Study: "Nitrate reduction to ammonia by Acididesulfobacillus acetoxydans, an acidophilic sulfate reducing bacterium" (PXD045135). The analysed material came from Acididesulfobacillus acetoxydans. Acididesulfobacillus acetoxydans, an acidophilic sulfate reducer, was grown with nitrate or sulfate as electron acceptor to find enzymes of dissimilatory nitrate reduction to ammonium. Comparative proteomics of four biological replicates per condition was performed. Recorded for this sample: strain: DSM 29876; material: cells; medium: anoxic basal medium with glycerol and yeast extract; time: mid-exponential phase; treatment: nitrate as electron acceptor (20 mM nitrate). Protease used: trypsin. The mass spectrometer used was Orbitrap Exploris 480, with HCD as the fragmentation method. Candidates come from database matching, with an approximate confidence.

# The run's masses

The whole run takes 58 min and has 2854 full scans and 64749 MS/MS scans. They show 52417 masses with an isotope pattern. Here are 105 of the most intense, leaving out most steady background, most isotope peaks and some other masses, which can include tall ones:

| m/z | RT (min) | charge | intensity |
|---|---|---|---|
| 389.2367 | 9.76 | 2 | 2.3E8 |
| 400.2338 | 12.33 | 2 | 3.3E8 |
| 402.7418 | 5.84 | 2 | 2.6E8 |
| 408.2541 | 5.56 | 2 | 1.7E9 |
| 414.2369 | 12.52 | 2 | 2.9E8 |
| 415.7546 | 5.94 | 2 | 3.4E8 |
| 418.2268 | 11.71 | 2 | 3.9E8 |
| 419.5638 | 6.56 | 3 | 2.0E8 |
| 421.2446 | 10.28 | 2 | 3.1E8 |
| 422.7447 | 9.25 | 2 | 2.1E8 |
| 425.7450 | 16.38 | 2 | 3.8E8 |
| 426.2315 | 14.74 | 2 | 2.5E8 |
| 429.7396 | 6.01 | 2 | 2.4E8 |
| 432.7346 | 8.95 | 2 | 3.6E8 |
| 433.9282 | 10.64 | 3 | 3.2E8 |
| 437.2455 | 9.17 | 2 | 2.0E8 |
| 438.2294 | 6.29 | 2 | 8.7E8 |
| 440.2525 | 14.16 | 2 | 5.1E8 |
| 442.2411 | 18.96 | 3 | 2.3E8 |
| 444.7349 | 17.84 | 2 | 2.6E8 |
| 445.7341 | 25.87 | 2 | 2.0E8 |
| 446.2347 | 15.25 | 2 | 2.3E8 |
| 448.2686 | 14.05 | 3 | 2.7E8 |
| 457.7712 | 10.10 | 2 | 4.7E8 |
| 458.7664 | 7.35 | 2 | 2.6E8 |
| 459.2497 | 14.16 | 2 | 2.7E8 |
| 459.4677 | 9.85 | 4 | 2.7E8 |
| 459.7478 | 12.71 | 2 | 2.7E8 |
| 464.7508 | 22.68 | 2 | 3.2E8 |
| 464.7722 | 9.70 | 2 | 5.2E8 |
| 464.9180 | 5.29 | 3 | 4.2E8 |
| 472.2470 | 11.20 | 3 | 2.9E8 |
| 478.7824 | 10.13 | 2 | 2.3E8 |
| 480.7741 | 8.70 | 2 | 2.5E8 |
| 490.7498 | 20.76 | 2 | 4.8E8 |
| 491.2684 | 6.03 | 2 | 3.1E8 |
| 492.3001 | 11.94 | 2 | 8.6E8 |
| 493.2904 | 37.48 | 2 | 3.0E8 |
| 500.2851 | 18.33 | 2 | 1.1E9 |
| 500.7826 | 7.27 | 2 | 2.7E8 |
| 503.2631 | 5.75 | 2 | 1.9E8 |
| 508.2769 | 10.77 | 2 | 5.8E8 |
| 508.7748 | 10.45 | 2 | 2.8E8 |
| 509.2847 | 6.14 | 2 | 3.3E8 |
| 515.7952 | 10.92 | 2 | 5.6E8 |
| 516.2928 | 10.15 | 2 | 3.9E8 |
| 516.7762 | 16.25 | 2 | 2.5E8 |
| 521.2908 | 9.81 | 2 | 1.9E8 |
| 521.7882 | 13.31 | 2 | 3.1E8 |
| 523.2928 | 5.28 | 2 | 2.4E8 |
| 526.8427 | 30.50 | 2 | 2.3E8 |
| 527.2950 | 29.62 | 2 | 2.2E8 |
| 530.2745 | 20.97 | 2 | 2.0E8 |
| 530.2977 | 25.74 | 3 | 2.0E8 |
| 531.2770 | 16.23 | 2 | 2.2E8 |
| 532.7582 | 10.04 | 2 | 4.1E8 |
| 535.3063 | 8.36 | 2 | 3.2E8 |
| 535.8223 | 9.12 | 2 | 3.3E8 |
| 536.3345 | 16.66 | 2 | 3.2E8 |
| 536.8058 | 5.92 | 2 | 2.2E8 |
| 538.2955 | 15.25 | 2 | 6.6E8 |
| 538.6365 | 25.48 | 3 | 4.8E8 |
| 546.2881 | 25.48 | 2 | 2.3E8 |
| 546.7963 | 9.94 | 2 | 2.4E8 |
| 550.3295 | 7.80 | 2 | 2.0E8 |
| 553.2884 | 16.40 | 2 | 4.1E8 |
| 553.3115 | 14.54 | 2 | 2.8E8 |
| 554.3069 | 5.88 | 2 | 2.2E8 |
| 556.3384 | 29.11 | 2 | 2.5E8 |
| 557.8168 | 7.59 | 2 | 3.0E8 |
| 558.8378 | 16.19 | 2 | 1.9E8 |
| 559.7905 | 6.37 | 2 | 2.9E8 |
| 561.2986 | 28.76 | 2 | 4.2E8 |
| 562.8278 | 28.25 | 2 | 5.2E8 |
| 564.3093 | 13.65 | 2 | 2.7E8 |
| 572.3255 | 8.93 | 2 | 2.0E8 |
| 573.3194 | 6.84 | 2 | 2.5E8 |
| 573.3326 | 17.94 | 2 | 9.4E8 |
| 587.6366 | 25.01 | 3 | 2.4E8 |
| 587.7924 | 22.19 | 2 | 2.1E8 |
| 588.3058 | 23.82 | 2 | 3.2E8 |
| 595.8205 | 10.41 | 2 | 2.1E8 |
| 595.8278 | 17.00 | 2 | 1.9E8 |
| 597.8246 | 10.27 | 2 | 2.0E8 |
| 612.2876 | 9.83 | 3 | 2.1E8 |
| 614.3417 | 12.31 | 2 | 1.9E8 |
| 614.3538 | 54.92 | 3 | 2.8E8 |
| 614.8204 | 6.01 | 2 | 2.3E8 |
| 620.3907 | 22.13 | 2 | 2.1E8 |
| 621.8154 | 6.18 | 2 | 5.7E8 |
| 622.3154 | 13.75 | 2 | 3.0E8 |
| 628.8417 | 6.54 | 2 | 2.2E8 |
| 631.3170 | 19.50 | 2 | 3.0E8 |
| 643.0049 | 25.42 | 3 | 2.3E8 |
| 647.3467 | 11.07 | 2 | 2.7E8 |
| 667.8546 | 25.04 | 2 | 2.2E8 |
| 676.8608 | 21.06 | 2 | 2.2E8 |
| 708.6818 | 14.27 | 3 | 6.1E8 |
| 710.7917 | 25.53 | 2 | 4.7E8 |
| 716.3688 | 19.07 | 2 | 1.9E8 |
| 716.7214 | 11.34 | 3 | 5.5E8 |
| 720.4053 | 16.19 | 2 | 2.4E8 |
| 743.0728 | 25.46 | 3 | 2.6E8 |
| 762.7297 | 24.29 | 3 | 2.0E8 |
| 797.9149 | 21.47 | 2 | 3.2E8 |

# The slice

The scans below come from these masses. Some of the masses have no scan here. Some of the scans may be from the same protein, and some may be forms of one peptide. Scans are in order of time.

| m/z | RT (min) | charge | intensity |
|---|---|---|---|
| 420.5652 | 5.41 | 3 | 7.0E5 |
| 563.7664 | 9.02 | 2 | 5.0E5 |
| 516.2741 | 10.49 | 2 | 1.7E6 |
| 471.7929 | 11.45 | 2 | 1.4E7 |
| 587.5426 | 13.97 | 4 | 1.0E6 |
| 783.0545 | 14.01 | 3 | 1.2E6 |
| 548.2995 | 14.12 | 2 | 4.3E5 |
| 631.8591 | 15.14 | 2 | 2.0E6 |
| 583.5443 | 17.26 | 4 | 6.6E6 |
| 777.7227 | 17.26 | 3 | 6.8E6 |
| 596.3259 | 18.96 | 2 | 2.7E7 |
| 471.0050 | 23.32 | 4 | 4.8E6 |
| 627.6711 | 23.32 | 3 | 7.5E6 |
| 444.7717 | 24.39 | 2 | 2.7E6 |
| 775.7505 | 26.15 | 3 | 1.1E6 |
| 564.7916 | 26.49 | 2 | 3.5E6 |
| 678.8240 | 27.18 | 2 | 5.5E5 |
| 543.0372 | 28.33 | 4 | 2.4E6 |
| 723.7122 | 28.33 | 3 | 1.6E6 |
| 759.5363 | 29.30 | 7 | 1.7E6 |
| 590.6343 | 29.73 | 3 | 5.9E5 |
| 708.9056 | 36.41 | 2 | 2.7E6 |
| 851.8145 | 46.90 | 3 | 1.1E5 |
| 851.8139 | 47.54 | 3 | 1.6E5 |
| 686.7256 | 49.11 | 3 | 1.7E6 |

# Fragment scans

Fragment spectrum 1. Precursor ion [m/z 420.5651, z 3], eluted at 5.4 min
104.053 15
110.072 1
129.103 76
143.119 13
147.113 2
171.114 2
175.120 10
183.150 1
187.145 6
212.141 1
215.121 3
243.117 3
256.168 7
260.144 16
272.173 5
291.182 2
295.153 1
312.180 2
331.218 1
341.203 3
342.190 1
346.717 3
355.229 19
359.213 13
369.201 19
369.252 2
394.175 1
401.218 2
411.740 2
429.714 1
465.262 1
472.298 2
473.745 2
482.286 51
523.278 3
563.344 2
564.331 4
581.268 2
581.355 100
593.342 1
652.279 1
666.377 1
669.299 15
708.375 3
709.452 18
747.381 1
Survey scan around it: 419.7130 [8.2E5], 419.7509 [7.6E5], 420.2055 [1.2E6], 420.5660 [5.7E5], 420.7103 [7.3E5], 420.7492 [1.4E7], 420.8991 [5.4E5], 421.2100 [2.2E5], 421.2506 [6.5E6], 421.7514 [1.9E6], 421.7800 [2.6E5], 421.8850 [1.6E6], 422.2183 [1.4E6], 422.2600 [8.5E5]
Match: TIVAQHDKYGK
Confidence in the match: 90%
Interpreted peaks: 110.072: Imm-H | 129.103: y(1)-H2O | 147.113: y(1) | 187.145: a(2) | 429.714: y(7)-NH3++ | 473.745: y(8)++ | 523.278: y(9)++ | 747.381: y(6)
Probable co-eluting peptide: MKVLGHR/2 at m/z 420.75, with 175.120: y(1) | 260.144: b(2) | 312.180: y(2) | 359.213: b(3) | 369.201: y(3) | 472.298: b(4) | 482.286: y(4) | 581.355: y(5) | 666.377: b(6)

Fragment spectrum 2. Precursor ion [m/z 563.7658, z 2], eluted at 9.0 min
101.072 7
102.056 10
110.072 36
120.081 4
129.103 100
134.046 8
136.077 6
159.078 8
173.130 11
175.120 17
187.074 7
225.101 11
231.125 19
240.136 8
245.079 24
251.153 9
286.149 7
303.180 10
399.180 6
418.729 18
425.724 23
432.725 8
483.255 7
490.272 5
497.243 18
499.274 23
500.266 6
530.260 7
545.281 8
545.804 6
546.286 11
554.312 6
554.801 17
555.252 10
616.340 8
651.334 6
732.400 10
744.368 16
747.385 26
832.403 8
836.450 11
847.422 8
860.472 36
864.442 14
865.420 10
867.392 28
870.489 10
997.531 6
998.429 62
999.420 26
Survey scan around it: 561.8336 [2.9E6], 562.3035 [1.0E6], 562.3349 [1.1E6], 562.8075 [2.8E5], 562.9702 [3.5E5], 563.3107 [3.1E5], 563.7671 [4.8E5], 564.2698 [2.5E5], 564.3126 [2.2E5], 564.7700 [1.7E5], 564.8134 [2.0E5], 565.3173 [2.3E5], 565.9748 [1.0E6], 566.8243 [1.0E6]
Match: KMERYGVED
Confidence in the match: 99%
Interpreted peaks: 102.056: Imm-E | 134.046: y(1) | 136.077: Imm-Y | 245.079: y(2)-H2O | 432.725: b(7)++ | 497.243: b(8)++ | 545.281: b(4) | 555.252: precursor-NH3++ | 836.450: a(7) | 847.422: b(7)-NH3 | 864.442: b(7) | 867.392: y(7) | 998.429: y(8)

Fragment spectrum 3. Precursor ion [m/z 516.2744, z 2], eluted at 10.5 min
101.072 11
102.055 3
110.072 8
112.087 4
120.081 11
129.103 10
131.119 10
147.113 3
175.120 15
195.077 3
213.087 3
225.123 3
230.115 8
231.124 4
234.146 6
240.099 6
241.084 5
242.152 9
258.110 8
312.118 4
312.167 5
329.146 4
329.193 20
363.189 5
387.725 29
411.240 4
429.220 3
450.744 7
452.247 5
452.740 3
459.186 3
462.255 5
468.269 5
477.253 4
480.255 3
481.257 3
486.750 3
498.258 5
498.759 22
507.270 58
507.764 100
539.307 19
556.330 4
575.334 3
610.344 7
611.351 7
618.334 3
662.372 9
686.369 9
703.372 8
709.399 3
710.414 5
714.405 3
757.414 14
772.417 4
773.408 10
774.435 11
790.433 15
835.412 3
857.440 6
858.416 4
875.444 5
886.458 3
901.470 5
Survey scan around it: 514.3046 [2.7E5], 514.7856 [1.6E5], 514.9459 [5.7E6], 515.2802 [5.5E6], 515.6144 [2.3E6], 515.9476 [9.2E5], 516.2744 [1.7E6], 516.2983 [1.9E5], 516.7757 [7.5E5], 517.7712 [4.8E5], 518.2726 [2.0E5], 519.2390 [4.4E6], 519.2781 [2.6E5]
Match: QEAFARPGR
Confidence in the match: 99%
Interpreted peaks: 101.072: a(1) | 102.055: Imm-E | 112.087: Imm-R-NH3 | 120.081: Imm-F | 175.120: y(1) | 230.115: a(2) | 240.099: b(2)-H2O | 241.084: b(2)-NH3 | 258.110: b(2) | 312.118: b(3)-NH3 | 312.167: y(3)-NH3 | 329.146: b(3) | 329.193: y(3) | 387.725: y(7)++ | 429.220: b(8)++ | 452.247: y(8)++ | 459.186: b(4)-NH3 | 468.269: y(4)-NH3 | 507.270: precursor-H2O++ | 507.764: precursor-NH3++ | 539.307: y(5)-NH3 | 556.330: y(5) | 686.369: y(6)-NH3 | 757.414: y(7)-NH3 | 774.435: y(7) | 857.440: b(8) | 886.458: y(8)-NH3

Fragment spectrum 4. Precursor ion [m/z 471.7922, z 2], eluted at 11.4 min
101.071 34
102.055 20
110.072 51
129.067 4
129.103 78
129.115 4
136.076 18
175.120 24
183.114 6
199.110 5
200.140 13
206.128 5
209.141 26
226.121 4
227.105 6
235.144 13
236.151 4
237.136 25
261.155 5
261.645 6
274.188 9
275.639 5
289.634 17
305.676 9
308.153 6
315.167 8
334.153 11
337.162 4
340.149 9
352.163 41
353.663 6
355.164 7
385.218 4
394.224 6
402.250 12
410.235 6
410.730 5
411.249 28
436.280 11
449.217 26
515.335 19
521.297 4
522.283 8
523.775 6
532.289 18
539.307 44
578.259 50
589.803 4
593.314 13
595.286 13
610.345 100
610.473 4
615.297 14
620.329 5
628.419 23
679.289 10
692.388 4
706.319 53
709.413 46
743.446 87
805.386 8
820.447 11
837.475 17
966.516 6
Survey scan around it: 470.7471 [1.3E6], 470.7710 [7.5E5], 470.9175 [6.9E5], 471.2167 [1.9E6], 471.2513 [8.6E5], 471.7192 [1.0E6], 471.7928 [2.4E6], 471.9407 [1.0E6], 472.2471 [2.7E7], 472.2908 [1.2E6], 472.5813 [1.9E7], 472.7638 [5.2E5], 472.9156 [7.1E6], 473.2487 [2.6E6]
Match: AKDLLLNR
Confidence in the match: 99%
Interpreted peaks: 129.115: Imm-R | 175.120: y(1) | 183.114: b(2)-NH3 | 200.140: b(2) | 315.167: b(3) | 385.218: y(3)-NH3 | 402.250: y(3) | 410.235: b(4)-H2O | 436.280: y(7)++ | 515.335: y(4) | 628.419: y(5) | 743.446: y(6)
Probable co-eluting peptide: HVDPEQVAQHVR/3 at m/z 472.25, with 237.136: b(2) | 274.188: y(2) | 352.163: b(3) | 411.249: y(3) | 449.217: b(4) | 539.307: y(4) | 578.259: b(5) | 610.345: y(5) | 706.319: b(6) | 709.413: y(6) | 805.386: b(7) | 837.475: y(7) | 966.516: y(8)

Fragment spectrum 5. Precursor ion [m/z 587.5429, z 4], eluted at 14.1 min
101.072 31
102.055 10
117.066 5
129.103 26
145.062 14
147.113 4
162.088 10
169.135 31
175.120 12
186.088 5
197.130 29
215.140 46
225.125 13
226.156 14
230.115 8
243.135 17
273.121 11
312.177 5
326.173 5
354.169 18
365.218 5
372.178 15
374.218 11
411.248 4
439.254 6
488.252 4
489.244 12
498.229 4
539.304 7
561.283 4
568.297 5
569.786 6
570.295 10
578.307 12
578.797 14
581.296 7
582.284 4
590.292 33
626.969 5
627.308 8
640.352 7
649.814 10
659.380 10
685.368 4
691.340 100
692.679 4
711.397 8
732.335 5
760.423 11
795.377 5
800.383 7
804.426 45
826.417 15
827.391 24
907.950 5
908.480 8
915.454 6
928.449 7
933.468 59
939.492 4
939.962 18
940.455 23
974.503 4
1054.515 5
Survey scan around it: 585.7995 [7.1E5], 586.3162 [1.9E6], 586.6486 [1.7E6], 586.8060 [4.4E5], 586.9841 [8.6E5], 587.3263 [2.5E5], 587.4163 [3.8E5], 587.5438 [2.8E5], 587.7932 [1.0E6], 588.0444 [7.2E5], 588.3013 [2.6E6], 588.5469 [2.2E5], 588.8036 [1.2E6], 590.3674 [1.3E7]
Match: SGQPVPKPEEPM(+15.99)DLDATQVHR
Confidence in the match: 99%
Interpreted peaks: 101.072: Imm-Q | 102.055: Imm-E | 117.066: a(2) | 145.062: b(2) | 175.120: y(1) | 273.121: b(3) | 312.177: y(2) | 411.248: y(3) | 539.304: y(4) | 626.969: y(16)+++ | 627.308: y(16)+++ 13C | 640.352: y(5) | 649.814: y(11)++ | 711.397: y(6) | 826.417: y(7) | 827.391: y(14)++ | 939.492: y(8) | 939.962: y(16)++ | 1054.515: y(9)
Probable co-eluting peptide: EIEITTDAQR/2 at m/z 588.30, with 243.135: b(2) | 372.178: b(3) | 374.218: y(3) | 489.244: y(4) | 590.292: y(5) | 691.340: y(6) | 804.426: y(7) | 933.468: y(8)

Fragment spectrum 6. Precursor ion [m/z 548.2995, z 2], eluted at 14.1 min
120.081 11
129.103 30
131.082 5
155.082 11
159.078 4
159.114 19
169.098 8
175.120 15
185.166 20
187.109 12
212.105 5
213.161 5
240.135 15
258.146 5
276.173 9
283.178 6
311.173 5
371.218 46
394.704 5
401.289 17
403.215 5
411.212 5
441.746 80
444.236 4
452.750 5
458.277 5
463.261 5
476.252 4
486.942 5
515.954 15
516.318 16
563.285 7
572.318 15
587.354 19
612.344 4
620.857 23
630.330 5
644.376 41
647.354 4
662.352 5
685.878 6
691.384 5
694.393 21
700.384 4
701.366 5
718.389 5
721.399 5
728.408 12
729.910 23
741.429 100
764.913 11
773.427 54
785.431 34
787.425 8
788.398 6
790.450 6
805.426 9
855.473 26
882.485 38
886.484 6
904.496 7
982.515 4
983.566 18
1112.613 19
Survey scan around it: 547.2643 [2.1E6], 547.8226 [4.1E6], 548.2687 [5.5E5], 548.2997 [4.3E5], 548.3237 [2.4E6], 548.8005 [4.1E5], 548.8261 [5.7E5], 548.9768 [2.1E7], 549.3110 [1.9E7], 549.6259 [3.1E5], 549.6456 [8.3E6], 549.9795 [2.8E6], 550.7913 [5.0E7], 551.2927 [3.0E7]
Match: IGAGGM(+15.99)AIVYK
Confidence in the match: 60%
Other candidates: anything else 40%
Interpreted peaks: 129.103: y(1)-H2O | 982.515: y(10)
Probable co-eluting peptide: VSAFKEKNPGADIIR/3 at m/z 548.98, with 175.120: y(1) | 187.109: b(2) | 258.146: b(3) | 401.289: y(3) | 516.318: y(4) | 587.354: y(5) | 644.376: y(6) | 662.352: b(6) | 741.429: y(7) | 790.450: b(7) | 855.473: y(8) | 983.566: y(9) | 1112.613: y(10)

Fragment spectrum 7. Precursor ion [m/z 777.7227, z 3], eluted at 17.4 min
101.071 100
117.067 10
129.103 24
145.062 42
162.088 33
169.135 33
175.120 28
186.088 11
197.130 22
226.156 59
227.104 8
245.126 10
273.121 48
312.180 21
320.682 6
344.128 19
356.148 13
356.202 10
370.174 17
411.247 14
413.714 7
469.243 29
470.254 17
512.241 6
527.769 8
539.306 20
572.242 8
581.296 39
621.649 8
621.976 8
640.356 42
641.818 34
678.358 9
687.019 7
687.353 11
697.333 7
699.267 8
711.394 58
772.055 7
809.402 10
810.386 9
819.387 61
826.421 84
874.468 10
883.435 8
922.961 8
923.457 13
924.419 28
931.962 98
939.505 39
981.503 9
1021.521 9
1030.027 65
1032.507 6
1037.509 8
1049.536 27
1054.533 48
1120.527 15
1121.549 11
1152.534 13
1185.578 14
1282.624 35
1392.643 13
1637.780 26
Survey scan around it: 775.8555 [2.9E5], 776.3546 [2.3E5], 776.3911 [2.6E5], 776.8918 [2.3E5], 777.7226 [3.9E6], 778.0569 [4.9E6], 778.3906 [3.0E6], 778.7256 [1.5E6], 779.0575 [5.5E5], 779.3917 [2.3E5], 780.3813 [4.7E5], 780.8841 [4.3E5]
Compared with scan 5, the neutral mass is about 16.00 Da lighter. Shared peaks include scan 5's y(2), y(3), y(4), y(5), y(6), y(7), y(8) and y(9). Shifted by that mass, divided by the ion's charge: scan 5's y(11)++ to 641.818, y(14)++ to 819.387, y(16)++ to 931.962.
Match: SGQPVPKPEEPMDLDATQVHR
Confidence in the match: 99%
Interpreted peaks: 101.071: Imm-Q | 117.067: a(2) | 145.062: b(2) | 169.135: internal PV-CO | 175.120: y(1) | 186.088: internal GQ | 197.130: internal PV | 226.156: internal PK | 227.104: internal PE | 245.126: a(3) | 273.121: b(3) | 312.180: y(2) | 320.682: y(5)++ | 344.128: internal PMD | 356.148: internal PEE | 356.202: y(6)++ | 370.174: b(4) | 411.247: y(3) | 413.714: y(7)++ | 469.243: b(5) | 470.254: y(8)++ | 527.769: y(9)++ | 539.306: y(4) | 572.242: internal PMDLD | 581.296: internal PKPEE | 640.356: y(5) | 641.818: y(11)++ | 687.019: y(18)+++ | 687.353: y(18)+++ 13C | 697.333: y(12)-H2O++ | 699.267: internal PEEPMD | 711.394: y(6) | 809.402: y(7)-NH3 | 810.386: y(14)-H2O++ | 819.387: y(14)++ | 826.421: y(7) | 883.435: y(15)++ | 922.961: y(16)-H2O++ | 923.457: y(16)-NH3++ | 931.962: y(16)++ | 939.505: y(8) | 981.503: y(17)++ | 1030.027: y(18)++ | 1032.507: b(10)-NH3 | 1037.509: y(9)-NH3 | 1049.536: b(10) | 1054.533: y(9) | 1185.578: y(10) | 1282.624: y(11) | 1392.643: b(13) | 1637.780: y(14)

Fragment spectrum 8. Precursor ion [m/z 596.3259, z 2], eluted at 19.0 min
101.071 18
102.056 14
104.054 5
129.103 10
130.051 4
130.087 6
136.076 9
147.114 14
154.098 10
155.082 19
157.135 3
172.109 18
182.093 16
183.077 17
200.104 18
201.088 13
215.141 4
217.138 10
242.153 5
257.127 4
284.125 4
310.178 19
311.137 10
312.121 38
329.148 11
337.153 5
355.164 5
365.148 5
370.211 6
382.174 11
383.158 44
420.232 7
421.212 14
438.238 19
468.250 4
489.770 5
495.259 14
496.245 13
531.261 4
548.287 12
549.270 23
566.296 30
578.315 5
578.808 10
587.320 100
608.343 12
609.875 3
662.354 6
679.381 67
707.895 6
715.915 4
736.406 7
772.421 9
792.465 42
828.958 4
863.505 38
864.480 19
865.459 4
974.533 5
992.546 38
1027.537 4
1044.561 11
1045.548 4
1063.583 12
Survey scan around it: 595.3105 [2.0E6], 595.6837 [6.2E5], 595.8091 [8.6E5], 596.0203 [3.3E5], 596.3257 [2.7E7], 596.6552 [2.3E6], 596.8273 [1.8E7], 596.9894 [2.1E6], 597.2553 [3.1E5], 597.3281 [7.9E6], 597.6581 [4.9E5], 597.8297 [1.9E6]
Match: QAEALLQQYK
Confidence in the match: 99%
Interpreted peaks: 101.071: a(1) | 102.056: Imm-E | 129.103: y(1)-H2O | 130.087: y(1)-NH3 | 136.076: Imm-Y | 147.114: y(1) | 172.109: a(2) | 182.093: b(2)-H2O | 183.077: b(2)-NH3 | 200.104: b(2) | 201.088: internal AE | 242.153: internal LQ | 257.127: internal QQ | 310.178: y(2) | 311.137: b(3)-H2O | 312.121: b(3)-NH3 | 329.148: b(3) | 370.211: internal LQQ | 382.174: b(4)-H2O | 383.158: b(4)-NH3 | 421.212: y(3)-NH3 | 438.238: y(3) | 495.259: b(5)-H2O | 496.245: b(5)-NH3 | 548.287: y(4)-H2O | 549.270: y(4)-NH3 | 566.296: y(4) | 587.320: precursor-H2O++ | 608.343: b(6)-H2O | 662.354: y(5)-NH3 | 679.381: y(5) | 736.406: b(7)-H2O | 792.465: y(6) | 863.505: y(7) | 974.533: y(8)-H2O | 992.546: y(8) | 1063.583: y(9)

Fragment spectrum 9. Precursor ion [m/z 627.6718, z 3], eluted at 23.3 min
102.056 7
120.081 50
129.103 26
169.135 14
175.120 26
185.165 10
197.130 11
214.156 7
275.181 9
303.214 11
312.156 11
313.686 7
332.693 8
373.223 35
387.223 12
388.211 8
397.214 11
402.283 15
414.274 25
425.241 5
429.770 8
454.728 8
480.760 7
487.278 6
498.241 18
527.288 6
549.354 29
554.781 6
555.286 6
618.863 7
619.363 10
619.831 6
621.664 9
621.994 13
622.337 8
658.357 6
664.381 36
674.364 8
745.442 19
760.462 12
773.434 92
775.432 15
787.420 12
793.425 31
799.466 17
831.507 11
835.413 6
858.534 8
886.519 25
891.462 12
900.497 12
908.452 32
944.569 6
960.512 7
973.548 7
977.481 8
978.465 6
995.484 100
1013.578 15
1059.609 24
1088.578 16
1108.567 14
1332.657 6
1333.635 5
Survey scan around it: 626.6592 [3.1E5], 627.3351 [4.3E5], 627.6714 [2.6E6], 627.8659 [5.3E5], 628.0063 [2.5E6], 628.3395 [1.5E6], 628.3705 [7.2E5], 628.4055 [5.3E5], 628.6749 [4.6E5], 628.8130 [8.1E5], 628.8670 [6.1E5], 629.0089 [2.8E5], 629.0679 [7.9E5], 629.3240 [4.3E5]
Match: VLREQFLSDEDFVKR
Confidence in the match: 99%
Interpreted peaks: 102.056: Imm-E | 120.081: Imm-F | 175.120: y(1) | 185.165: a(2) | 275.181: y(4)++ | 303.214: y(2) | 313.686: b(5)++ | 332.693: y(5)++ | 387.223: b(6)++ | 388.211: y(6)-H2O++ | 397.214: y(6)++ | 402.283: y(3) | 454.728: y(7)++ | 487.278: b(8)++ | 498.241: y(8)++ | 549.354: y(4) | 554.781: y(9)++ | 555.286: y(9)++ 13C | 621.664: precursor-H2O+++ | 621.994: precursor-NH3+++ | 664.381: y(5) | 745.442: a(6) | 773.434: b(6) | 793.425: y(6) | 886.519: b(7) | 891.462: y(14)++ | 908.452: y(7) | 973.548: b(8) | 977.481: y(8)-H2O | 978.465: y(8)-NH3 | 995.484: y(8) | 1088.578: b(9) | 1108.567: y(9) | 1332.657: b(11)

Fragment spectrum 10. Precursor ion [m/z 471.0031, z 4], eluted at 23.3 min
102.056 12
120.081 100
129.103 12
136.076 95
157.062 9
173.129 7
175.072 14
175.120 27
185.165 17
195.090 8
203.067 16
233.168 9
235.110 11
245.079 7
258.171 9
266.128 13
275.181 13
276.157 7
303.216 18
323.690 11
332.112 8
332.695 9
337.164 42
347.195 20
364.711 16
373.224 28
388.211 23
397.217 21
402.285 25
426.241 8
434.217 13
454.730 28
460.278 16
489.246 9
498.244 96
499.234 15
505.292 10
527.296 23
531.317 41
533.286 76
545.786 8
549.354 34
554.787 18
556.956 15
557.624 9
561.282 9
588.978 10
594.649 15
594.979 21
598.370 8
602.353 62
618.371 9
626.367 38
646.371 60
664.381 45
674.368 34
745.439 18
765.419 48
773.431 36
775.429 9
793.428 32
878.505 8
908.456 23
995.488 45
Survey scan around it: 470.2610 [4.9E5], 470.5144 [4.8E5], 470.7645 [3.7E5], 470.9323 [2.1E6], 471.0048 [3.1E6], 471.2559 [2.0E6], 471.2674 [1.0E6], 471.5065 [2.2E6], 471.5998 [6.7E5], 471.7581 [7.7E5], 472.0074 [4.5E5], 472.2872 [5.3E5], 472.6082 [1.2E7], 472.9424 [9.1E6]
Same neutral mass as scan 9, in a different charge state and at about the same time. Shared peaks include that scan's y(5)++, y(6), y(6)++, y(7), y(7)++, y(8), y(8)++ and y(9)++.
Match: VLREQFLSDEDFVKR
Confidence in the match: 99%
Interpreted peaks: 102.056: Imm-E | 120.081: Imm-F | 175.072: internal SD-CO | 175.120: y(1) | 185.165: a(2) | 203.067: internal SD | 245.079: internal DE | 275.181: y(4)++ | 303.216: y(2) | 323.690: y(5)-H2O++ | 332.112: internal SDE | 332.695: y(5)++ | 388.211: y(6)-H2O++ | 397.217: y(6)++ | 402.285: y(3) | 454.730: y(7)++ | 489.246: y(8)-H2O++ | 498.244: y(8)++ | 527.296: internal LREQ | 545.786: y(9)-H2O++ | 549.354: y(4) | 554.787: y(9)++ | 556.956: y(13)+++ | 561.282: internal REQF | 594.649: y(14)+++ | 594.979: y(14)+++ 13C | 598.370: a(5) | 626.367: b(5) | 646.371: y(5)-H2O | 664.381: y(5) | 745.439: a(6) | 773.431: b(6) | 793.428: y(6) | 908.456: y(7) | 995.488: y(8)
Probable co-eluting peptide: GHAAPVLYAALAEK/3 at m/z 470.93, with 195.090: b(2) | 266.128: b(3) | 276.157: y(2) | 337.164: b(4) | 347.195: y(3) | 434.217: b(5) | 460.278: y(4) | 531.317: y(5) | 533.286: b(6) | 602.353: y(6) | 765.419: y(7) | 878.505: y(8)

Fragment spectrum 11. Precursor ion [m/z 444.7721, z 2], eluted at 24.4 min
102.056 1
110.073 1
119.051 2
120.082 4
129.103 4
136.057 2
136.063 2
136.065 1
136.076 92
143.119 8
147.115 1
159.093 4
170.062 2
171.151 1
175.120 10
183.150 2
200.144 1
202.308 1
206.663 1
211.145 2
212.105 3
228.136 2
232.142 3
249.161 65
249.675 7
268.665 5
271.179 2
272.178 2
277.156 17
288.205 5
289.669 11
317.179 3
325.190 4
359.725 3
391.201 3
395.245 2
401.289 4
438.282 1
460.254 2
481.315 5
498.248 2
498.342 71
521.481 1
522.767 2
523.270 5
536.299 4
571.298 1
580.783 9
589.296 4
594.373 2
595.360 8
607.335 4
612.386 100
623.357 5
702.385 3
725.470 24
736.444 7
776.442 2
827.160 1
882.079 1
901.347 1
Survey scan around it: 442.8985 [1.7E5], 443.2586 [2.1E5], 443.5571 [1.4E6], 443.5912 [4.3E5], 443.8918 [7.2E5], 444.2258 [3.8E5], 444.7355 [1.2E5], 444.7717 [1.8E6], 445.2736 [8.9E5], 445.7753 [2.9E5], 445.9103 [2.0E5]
Match: YLNPLLR
Confidence in the match: 99%
Interpreted peaks: 136.076: Imm-Y | 175.120: y(1) | 183.150: internal PL-CO | 211.145: internal PL | 212.105: internal NP | 228.136: internal LN | 249.161: a(2) | 249.675: y(4)++ | 271.179: y(2)-NH3 | 277.156: b(2) | 288.205: y(2) | 325.190: internal LNP | 391.201: b(3) | 401.289: y(3) | 481.315: y(4)-NH3 | 498.342: y(4) | 595.360: y(5)-NH3 | 612.386: y(5) | 725.470: y(6)

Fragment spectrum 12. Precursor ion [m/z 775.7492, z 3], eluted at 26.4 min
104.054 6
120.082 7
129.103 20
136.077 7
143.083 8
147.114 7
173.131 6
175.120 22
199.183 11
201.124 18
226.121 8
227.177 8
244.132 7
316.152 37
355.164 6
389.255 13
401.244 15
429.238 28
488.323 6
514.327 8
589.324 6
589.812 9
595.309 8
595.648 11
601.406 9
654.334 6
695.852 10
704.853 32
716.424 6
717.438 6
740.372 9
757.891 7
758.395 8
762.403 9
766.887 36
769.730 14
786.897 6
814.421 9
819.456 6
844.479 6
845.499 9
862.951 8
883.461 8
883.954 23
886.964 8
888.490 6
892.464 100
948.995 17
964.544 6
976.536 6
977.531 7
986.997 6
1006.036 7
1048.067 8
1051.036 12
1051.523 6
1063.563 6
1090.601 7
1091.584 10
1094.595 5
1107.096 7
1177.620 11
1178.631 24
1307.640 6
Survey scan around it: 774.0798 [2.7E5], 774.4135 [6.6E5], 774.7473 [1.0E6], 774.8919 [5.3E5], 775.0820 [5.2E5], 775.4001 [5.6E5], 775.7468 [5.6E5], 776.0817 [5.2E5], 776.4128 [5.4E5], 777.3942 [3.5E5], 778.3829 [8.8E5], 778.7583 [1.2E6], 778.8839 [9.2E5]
Match: LSDLLPYPMIVREEGSGHRR
Confidence in the match: 90%
Interpreted peaks: 104.054: Imm-M | 136.077: Imm-Y | 173.131: a(2) | 175.120: y(1) | 199.183: internal LL-CO | 201.124: b(2) | 227.177: internal LL | 316.152: b(3) | 401.244: a(4) | 429.238: b(4) | 595.309: y(5)-NH3 | 762.403: y(13)++ | 883.461: y(15)-H2O++ | 883.954: y(15)-NH3++ | 892.464: y(15)++ | 948.995: y(16)++

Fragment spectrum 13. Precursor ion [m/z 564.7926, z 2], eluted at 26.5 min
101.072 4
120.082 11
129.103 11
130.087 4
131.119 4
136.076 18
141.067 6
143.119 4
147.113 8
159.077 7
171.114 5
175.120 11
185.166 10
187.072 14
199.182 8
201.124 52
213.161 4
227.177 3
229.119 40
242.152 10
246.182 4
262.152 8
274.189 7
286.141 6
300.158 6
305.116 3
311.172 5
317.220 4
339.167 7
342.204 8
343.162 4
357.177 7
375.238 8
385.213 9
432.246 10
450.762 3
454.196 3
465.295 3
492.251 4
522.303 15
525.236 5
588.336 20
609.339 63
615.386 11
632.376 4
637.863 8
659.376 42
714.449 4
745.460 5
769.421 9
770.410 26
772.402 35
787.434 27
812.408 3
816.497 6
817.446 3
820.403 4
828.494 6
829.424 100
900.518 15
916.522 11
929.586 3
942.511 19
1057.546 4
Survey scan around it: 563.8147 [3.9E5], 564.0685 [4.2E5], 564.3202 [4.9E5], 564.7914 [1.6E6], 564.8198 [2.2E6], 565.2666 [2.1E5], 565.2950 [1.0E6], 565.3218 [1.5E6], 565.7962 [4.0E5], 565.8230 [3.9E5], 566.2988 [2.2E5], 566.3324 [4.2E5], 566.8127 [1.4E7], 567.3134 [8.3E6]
Match: ADLGYSFISR
Confidence in the match: 99%
Interpreted peaks: 120.082: Imm-F | 136.076: Imm-Y | 143.119: internal LG-CO | 159.077: a(2) | 171.114: internal LG | 175.120: y(1) | 187.072: b(2) | 201.124: internal IS | 262.152: y(2) | 286.141: internal DLG | 300.158: b(3) | 339.167: b(4)-H2O | 357.177: b(4) | 375.238: y(3) | 522.303: y(4) | 609.339: y(5) | 772.402: y(6) | 812.408: y(7)-NH3 | 829.424: y(7) | 942.511: y(8) | 1057.546: y(9)
Probable co-eluting peptide: DLIQAGVDAVK/2 at m/z 564.82, with 147.113: y(1) | 229.119: b(2) | 246.182: y(2) | 317.220: y(3) | 342.204: b(3) | 432.246: y(4) | 588.336: y(6) | 659.376: y(7) | 787.434: y(8) | 900.518: y(9)

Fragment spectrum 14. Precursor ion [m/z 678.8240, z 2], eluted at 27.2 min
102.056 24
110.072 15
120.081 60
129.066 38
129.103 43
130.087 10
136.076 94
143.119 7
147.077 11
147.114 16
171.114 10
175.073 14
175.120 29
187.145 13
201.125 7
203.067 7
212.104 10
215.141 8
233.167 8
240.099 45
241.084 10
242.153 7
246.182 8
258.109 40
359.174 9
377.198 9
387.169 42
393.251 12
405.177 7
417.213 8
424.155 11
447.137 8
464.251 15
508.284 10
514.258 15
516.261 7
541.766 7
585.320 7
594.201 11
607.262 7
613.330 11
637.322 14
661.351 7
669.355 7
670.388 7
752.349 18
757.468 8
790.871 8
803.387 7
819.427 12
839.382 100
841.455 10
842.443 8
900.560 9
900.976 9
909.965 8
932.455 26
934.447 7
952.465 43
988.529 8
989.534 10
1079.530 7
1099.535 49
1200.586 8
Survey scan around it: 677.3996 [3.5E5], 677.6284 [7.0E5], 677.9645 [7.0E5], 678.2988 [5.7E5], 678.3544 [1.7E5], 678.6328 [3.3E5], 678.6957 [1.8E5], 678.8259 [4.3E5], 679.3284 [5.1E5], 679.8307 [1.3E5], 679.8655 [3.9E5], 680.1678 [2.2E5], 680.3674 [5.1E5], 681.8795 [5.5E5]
Match: EQFLSDEDFVK
Confidence in the match: 99%
Interpreted peaks: 102.056: a(1) | 120.081: Imm-F | 129.103: y(1)-H2O | 130.087: y(1)-NH3 | 147.114: y(1) | 175.073: internal SD-CO | 201.125: internal LS | 203.067: internal SD | 240.099: b(2)-H2O | 241.084: b(2)-NH3 | 246.182: y(2) | 258.109: b(2) | 387.169: b(3)-H2O | 393.251: y(3) | 405.177: b(3) | 447.137: internal SDED | 508.284: y(4) | 637.322: y(5) | 752.349: y(6) | 839.382: y(7) | 934.447: y(8)-H2O | 952.465: y(8) | 1099.535: y(9)

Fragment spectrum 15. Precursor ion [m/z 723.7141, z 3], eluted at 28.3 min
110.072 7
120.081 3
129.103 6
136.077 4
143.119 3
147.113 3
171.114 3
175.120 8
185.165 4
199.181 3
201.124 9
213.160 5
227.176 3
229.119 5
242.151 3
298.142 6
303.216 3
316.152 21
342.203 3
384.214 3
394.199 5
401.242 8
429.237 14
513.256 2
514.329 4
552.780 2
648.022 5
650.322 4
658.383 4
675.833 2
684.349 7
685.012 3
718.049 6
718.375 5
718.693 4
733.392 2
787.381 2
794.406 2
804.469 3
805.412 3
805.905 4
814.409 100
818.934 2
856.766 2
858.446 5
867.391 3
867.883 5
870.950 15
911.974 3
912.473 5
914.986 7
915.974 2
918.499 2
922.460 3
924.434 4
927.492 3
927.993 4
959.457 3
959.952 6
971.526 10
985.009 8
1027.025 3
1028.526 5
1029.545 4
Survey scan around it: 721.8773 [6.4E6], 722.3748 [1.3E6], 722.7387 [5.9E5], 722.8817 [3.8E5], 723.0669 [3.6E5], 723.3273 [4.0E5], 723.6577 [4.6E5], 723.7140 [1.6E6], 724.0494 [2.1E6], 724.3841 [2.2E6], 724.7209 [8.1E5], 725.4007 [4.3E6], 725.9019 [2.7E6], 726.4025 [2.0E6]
Against scan 12, this peptide measures about 156.11 Da lighter. Recurring here: that scan's b(2), b(3), b(4) and y(1). Moved by the same mass, divided by the ion's charge: that scan's y(13)++ to 684.349 (y(12)++ here), y(15)++ to 814.409 (y(14)++ here), y(16)++ to 870.950 (y(15)++ here).
Match: LSDLLPYPMIVREEGSGHR
Confidence in the match: 90%
Interpreted peaks: 110.072: Imm-H | 136.077: Imm-Y | 175.120: y(1) | 185.165: internal IV-CO | 199.181: internal LL-CO | 201.124: b(2) | 213.160: internal IV | 227.176: internal LL | 229.119: internal DL | 298.142: b(3)-H2O | 316.152: b(3) | 342.203: internal DLL | 401.242: a(4) | 429.237: b(4) | 513.256: y(5) | 675.833: y(12)-NH3++ | 684.349: y(12)++ | 814.409: y(14)++ | 870.950: y(15)++ | 927.492: y(16)++ | 927.993: y(16)++ 13C | 985.009: y(17)++ | 1028.526: y(18)++

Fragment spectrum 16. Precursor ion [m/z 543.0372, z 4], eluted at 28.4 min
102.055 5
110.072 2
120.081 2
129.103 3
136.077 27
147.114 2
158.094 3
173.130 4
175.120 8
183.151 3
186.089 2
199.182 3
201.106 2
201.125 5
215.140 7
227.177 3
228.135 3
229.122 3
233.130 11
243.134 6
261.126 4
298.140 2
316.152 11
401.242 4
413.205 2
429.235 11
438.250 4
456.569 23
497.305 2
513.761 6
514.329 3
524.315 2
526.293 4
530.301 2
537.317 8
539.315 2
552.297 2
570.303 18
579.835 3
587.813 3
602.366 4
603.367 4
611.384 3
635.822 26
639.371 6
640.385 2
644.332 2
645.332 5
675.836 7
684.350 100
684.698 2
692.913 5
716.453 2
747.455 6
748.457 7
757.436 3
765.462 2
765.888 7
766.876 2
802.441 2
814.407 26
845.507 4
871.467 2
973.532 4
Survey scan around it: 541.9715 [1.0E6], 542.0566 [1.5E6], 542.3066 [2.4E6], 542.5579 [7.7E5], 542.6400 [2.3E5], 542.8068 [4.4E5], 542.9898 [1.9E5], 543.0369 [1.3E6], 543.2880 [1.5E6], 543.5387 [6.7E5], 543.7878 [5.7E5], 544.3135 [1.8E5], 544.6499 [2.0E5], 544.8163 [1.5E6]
The same neutral mass as scan 15, at another charge and at about the same time. Shared peaks include scan 15's b(2), b(3), b(4), y(1), y(12)++ and y(14)++.
Match: LSDLLPYPMIVREEGSGHR
Confidence in the match: 99%
Interpreted peaks: 102.055: Imm-E | 110.072: Imm-H | 136.077: Imm-Y | 158.094: y(1)-NH3 | 173.130: a(2) | 175.120: y(1) | 199.182: internal LL-CO | 201.125: b(2) | 227.177: internal LL | 229.122: internal DL | 233.130: internal PY-CO | 261.126: internal PY | 298.140: b(3)-H2O | 316.152: b(3) | 401.242: a(4) | 429.235: b(4) | 456.569: y(12)+++ | 513.761: y(9)++ | 524.315: b(5)-H2O | 570.303: y(10)++ | 611.384: a(6) | 635.822: y(11)++ | 639.371: b(6) | 675.836: y(12)-NH3++ | 684.350: y(12)++ | 765.888: y(13)++ | 802.441: b(7) | 814.407: y(14)++

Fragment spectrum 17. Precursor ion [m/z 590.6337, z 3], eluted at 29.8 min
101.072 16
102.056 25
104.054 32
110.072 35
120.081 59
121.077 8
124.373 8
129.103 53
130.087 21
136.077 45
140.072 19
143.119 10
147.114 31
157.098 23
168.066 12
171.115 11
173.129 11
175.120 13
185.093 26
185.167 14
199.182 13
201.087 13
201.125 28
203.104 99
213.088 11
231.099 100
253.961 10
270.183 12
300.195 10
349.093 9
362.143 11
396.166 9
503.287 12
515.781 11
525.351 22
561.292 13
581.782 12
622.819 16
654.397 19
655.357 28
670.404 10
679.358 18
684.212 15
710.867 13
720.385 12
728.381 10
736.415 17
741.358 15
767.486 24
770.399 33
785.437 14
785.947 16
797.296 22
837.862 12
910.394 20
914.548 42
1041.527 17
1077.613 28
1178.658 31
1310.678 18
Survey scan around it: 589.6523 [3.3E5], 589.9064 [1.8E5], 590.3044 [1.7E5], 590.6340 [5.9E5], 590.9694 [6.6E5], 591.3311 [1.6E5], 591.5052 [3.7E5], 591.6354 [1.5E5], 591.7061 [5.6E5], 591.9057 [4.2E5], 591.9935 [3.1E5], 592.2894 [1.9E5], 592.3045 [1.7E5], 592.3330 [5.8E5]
Match: TETEMTYFLEHLKK
Confidence in the match: 99%
Interpreted peaks: 102.056: Imm-E | 104.054: Imm-M | 110.072: Imm-H | 120.081: Imm-F | 129.103: y(1)-H2O | 130.087: y(1)-NH3 | 136.077: Imm-Y | 147.114: y(1) | 203.104: a(2) | 213.088: b(2)-H2O | 231.099: b(2) | 525.351: y(4) | 654.397: y(5) | 655.357: y(10)++ | 710.867: y(11)-H2O++ | 767.486: y(6) | 770.399: y(12)++ | 914.548: y(7) | 1077.613: y(8) | 1178.658: y(9)

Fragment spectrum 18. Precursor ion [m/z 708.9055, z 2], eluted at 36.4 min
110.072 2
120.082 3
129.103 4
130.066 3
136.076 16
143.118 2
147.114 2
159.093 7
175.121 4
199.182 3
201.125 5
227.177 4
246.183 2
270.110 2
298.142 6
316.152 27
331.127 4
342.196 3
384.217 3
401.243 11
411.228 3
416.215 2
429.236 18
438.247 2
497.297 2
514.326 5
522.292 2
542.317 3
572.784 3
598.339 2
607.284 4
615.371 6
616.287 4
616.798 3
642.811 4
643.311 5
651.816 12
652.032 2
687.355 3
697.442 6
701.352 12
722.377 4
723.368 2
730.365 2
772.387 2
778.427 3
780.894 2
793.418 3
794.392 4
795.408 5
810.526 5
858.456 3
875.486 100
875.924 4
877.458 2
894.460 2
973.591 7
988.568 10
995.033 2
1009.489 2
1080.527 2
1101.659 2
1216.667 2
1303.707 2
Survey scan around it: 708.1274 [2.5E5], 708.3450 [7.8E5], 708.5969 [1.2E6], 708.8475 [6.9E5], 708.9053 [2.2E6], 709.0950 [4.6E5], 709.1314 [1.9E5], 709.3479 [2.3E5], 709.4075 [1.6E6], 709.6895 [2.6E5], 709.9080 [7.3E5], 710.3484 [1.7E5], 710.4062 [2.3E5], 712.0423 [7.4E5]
Against scan 16, this peptide measures about 752.32 Da lighter. Shared peaks include scan 16's b(2), b(3), b(4) and y(1). Moved by the same mass, divided by the ion's charge: scan 16's y(14)++ to 438.247 (y(7)++ here).
Match: LSDLLPYPMIVR
Confidence in the match: 99%
Interpreted peaks: 136.076: Imm-Y | 175.121: y(1) | 199.182: internal LL-CO | 201.125: b(2) | 227.177: internal LL | 298.142: b(3)-H2O | 316.152: b(3) | 401.243: a(4) | 411.228: b(4)-H2O | 429.236: b(4) | 438.247: y(7)++ | 514.326: a(5) | 542.317: b(5) | 598.339: y(5)-NH3 | 615.371: y(5) | 778.427: y(6) | 858.456: y(7)-NH3 | 875.486: y(7) | 988.568: y(8) | 1101.659: y(9) | 1216.667: y(10) | 1303.707: y(11)
Probable co-eluting peptide: AGGRIPENPHDSAVWYADTAAEFEVK/4 at m/z 708.34, with 147.114: y(1) | 246.183: y(2) | 522.292: y(4) | 722.377: y(6) | 793.418: y(7) | 894.460: y(8) | 1009.489: y(9) | 1080.527: y(10)

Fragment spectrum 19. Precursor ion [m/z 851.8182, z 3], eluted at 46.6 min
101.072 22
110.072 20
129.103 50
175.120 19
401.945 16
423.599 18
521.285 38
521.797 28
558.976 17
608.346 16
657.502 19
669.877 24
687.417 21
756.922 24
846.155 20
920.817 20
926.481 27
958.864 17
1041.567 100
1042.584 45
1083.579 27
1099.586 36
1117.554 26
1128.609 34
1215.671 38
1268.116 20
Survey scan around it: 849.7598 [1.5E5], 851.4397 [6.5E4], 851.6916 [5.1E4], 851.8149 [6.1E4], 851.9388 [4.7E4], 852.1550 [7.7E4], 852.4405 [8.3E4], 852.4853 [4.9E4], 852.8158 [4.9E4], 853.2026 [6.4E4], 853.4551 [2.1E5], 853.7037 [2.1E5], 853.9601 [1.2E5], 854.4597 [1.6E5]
Match: DLKEIIREFAPLSPEQAINLTR
Confidence in the match: 60%
Other candidates: anything else 40%
Interpreted peaks: 101.072: Imm-Q | 175.120: y(1) | 521.285: y(9)++ | 608.346: b(10)++ | 669.877: y(12)++ | 687.417: y(6) | 756.922: b(13)++ | 1041.567: y(9) | 1128.609: y(10) | 1215.671: b(10)

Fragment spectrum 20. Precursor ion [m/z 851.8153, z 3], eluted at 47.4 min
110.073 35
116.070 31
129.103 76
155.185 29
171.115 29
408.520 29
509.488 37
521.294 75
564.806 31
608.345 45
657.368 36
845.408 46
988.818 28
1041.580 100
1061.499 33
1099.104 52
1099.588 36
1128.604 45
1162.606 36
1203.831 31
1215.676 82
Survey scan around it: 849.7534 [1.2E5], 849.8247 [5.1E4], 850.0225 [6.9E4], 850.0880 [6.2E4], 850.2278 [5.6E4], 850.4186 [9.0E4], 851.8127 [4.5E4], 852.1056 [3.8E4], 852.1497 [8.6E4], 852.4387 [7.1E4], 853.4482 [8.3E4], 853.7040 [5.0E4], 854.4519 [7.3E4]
Match: DLKEIIREFAPLSPEQAINLTR
Confidence in the match: 60%
Other candidates: anything else 40%
Interpreted peaks: 521.294: y(9)++ | 564.806: y(10)++ | 608.345: b(10)++ | 1041.580: y(9) | 1099.104: y(19)++ | 1128.604: y(10) | 1215.676: b(10)

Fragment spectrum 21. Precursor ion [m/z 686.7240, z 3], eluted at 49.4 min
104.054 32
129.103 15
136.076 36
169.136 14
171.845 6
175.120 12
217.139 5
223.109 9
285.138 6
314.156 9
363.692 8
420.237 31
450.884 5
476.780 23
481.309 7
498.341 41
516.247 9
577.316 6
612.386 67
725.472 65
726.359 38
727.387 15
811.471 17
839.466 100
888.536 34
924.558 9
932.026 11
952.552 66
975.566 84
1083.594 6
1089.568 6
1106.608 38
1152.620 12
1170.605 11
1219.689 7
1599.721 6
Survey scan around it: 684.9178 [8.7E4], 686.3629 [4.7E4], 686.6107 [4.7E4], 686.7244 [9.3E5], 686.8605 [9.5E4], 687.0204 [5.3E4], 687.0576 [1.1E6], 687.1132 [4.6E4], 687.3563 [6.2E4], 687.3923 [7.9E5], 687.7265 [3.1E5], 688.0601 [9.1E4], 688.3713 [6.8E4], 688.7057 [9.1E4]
Compared with scan 11, this peptide measures about 1169.62 Da heavier. Recurring here: scan 11's y(1), y(4), y(5) and y(6).
Match: ERETPLLLMSYLNPLLR
Confidence in the match: 99%
Interpreted peaks: 104.054: Imm-M | 136.076: Imm-Y | 175.120: y(1) | 363.692: b(6)++ | 420.237: b(7)++ | 476.780: b(8)++ | 498.341: y(4) | 516.247: b(4) | 612.386: y(5) | 725.472: y(6) | 811.471: a(7) | 839.466: b(7) | 888.536: y(7) | 924.558: a(8) | 952.552: b(8) | 975.566: y(8) | 1083.594: b(9) | 1106.608: y(9) | 1152.620: b(10)-H2O | 1219.689: y(10)

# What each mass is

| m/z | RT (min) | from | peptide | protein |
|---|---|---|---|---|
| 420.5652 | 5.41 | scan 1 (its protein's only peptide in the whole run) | TIVAQHDKYGK | DGC domain (A0A8S0WNW4) (rests on one peptide) |
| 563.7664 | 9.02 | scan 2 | KMERYGVED | RNA polymerase sigma factor 54 interaction domain protein (A0A8S0Y038) |
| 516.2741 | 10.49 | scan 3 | QEAFARPGR | trpA |
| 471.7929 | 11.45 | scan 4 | AKDLLLNR | non-specific serine/threonine protein kinase (A0A8S0WHJ5) |
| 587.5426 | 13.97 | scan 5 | SGQPVPKPEEPM(+15.99)DLDATQVHR | non-specific serine/threonine protein kinase (A0A8S0WHJ5) |
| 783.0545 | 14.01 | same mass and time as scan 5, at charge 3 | SGQPVPKPEEPM(+15.99)DLDATQVHR | non-specific serine/threonine protein kinase (A0A8S0WHJ5) |
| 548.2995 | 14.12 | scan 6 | IGAGGM(+15.99)AIVYK (uncertain) | non-specific serine/threonine protein kinase (A0A8S0WHJ5), if the peptide is right |
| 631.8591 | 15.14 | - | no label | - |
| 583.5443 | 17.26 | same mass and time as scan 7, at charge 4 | SGQPVPKPEEPMDLDATQVHR | non-specific serine/threonine protein kinase (A0A8S0WHJ5) |
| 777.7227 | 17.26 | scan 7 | SGQPVPKPEEPMDLDATQVHR | non-specific serine/threonine protein kinase (A0A8S0WHJ5) |
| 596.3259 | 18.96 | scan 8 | QAEALLQQYK | non-specific serine/threonine protein kinase (A0A8S0WHJ5) |
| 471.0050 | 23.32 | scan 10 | VLREQFLSDEDFVKR | non-specific serine/threonine protein kinase (A0A8S0WHJ5) |
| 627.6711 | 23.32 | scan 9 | VLREQFLSDEDFVKR | non-specific serine/threonine protein kinase (A0A8S0WHJ5) |
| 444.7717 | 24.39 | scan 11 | YLNPLLR | trpA |
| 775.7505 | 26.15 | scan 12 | LSDLLPYPMIVREEGSGHRR | Transcription regulator HTH, LysR (A0A8S0WFQ0) |
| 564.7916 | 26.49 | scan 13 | ADLGYSFISR | Transcription regulator HTH, LysR (A0A8S0WFQ0) |
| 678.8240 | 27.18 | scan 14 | EQFLSDEDFVK | non-specific serine/threonine protein kinase (A0A8S0WHJ5) |
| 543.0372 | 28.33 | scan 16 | LSDLLPYPMIVREEGSGHR | Transcription regulator HTH, LysR (A0A8S0WFQ0) |
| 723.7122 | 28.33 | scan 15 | LSDLLPYPMIVREEGSGHR | Transcription regulator HTH, LysR (A0A8S0WFQ0) |
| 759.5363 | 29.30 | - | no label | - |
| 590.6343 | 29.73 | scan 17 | TETEMTYFLEHLKK | histidine kinase (A0A8S0W8X4) |
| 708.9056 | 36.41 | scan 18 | LSDLLPYPMIVR | Transcription regulator HTH, LysR (A0A8S0WFQ0) |
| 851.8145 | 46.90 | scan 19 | DLKEIIREFAPLSPEQAINLTR (uncertain) | non-specific serine/threonine protein kinase (A0A8S0WHJ5), if the peptide is right |
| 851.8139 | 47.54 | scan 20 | DLKEIIREFAPLSPEQAINLTR (uncertain) | non-specific serine/threonine protein kinase (A0A8S0WHJ5), if the peptide is right |
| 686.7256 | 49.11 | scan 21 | ERETPLLLMSYLNPLLR | trpA |

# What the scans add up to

- Scans 3, 11 and 21: 3 peptides of Tryptophan synthase alpha chain (trpA, A0A8S0WGP0). These scans cover residues 6-14 and 91-107 of its 279 residues.
- Scans 4, 5, 7, 8, 9, 10 and 14: 5 peptides of non-specific serine/threonine protein kinase (DEACI_0839, A0A8S0WHJ5). These scans cover residues 26-33, 39-53, 270-290 and 367-376 of its 565 residues. Scans 6, 19 and 20 may belong here too.
- Scans 12, 13, 15, 16 and 18: 4 peptides of Transcription regulator HTH, LysR (DEACI_1906, A0A8S0WFQ0). These scans cover residues 182-201 and 235-244 of its 311 residues.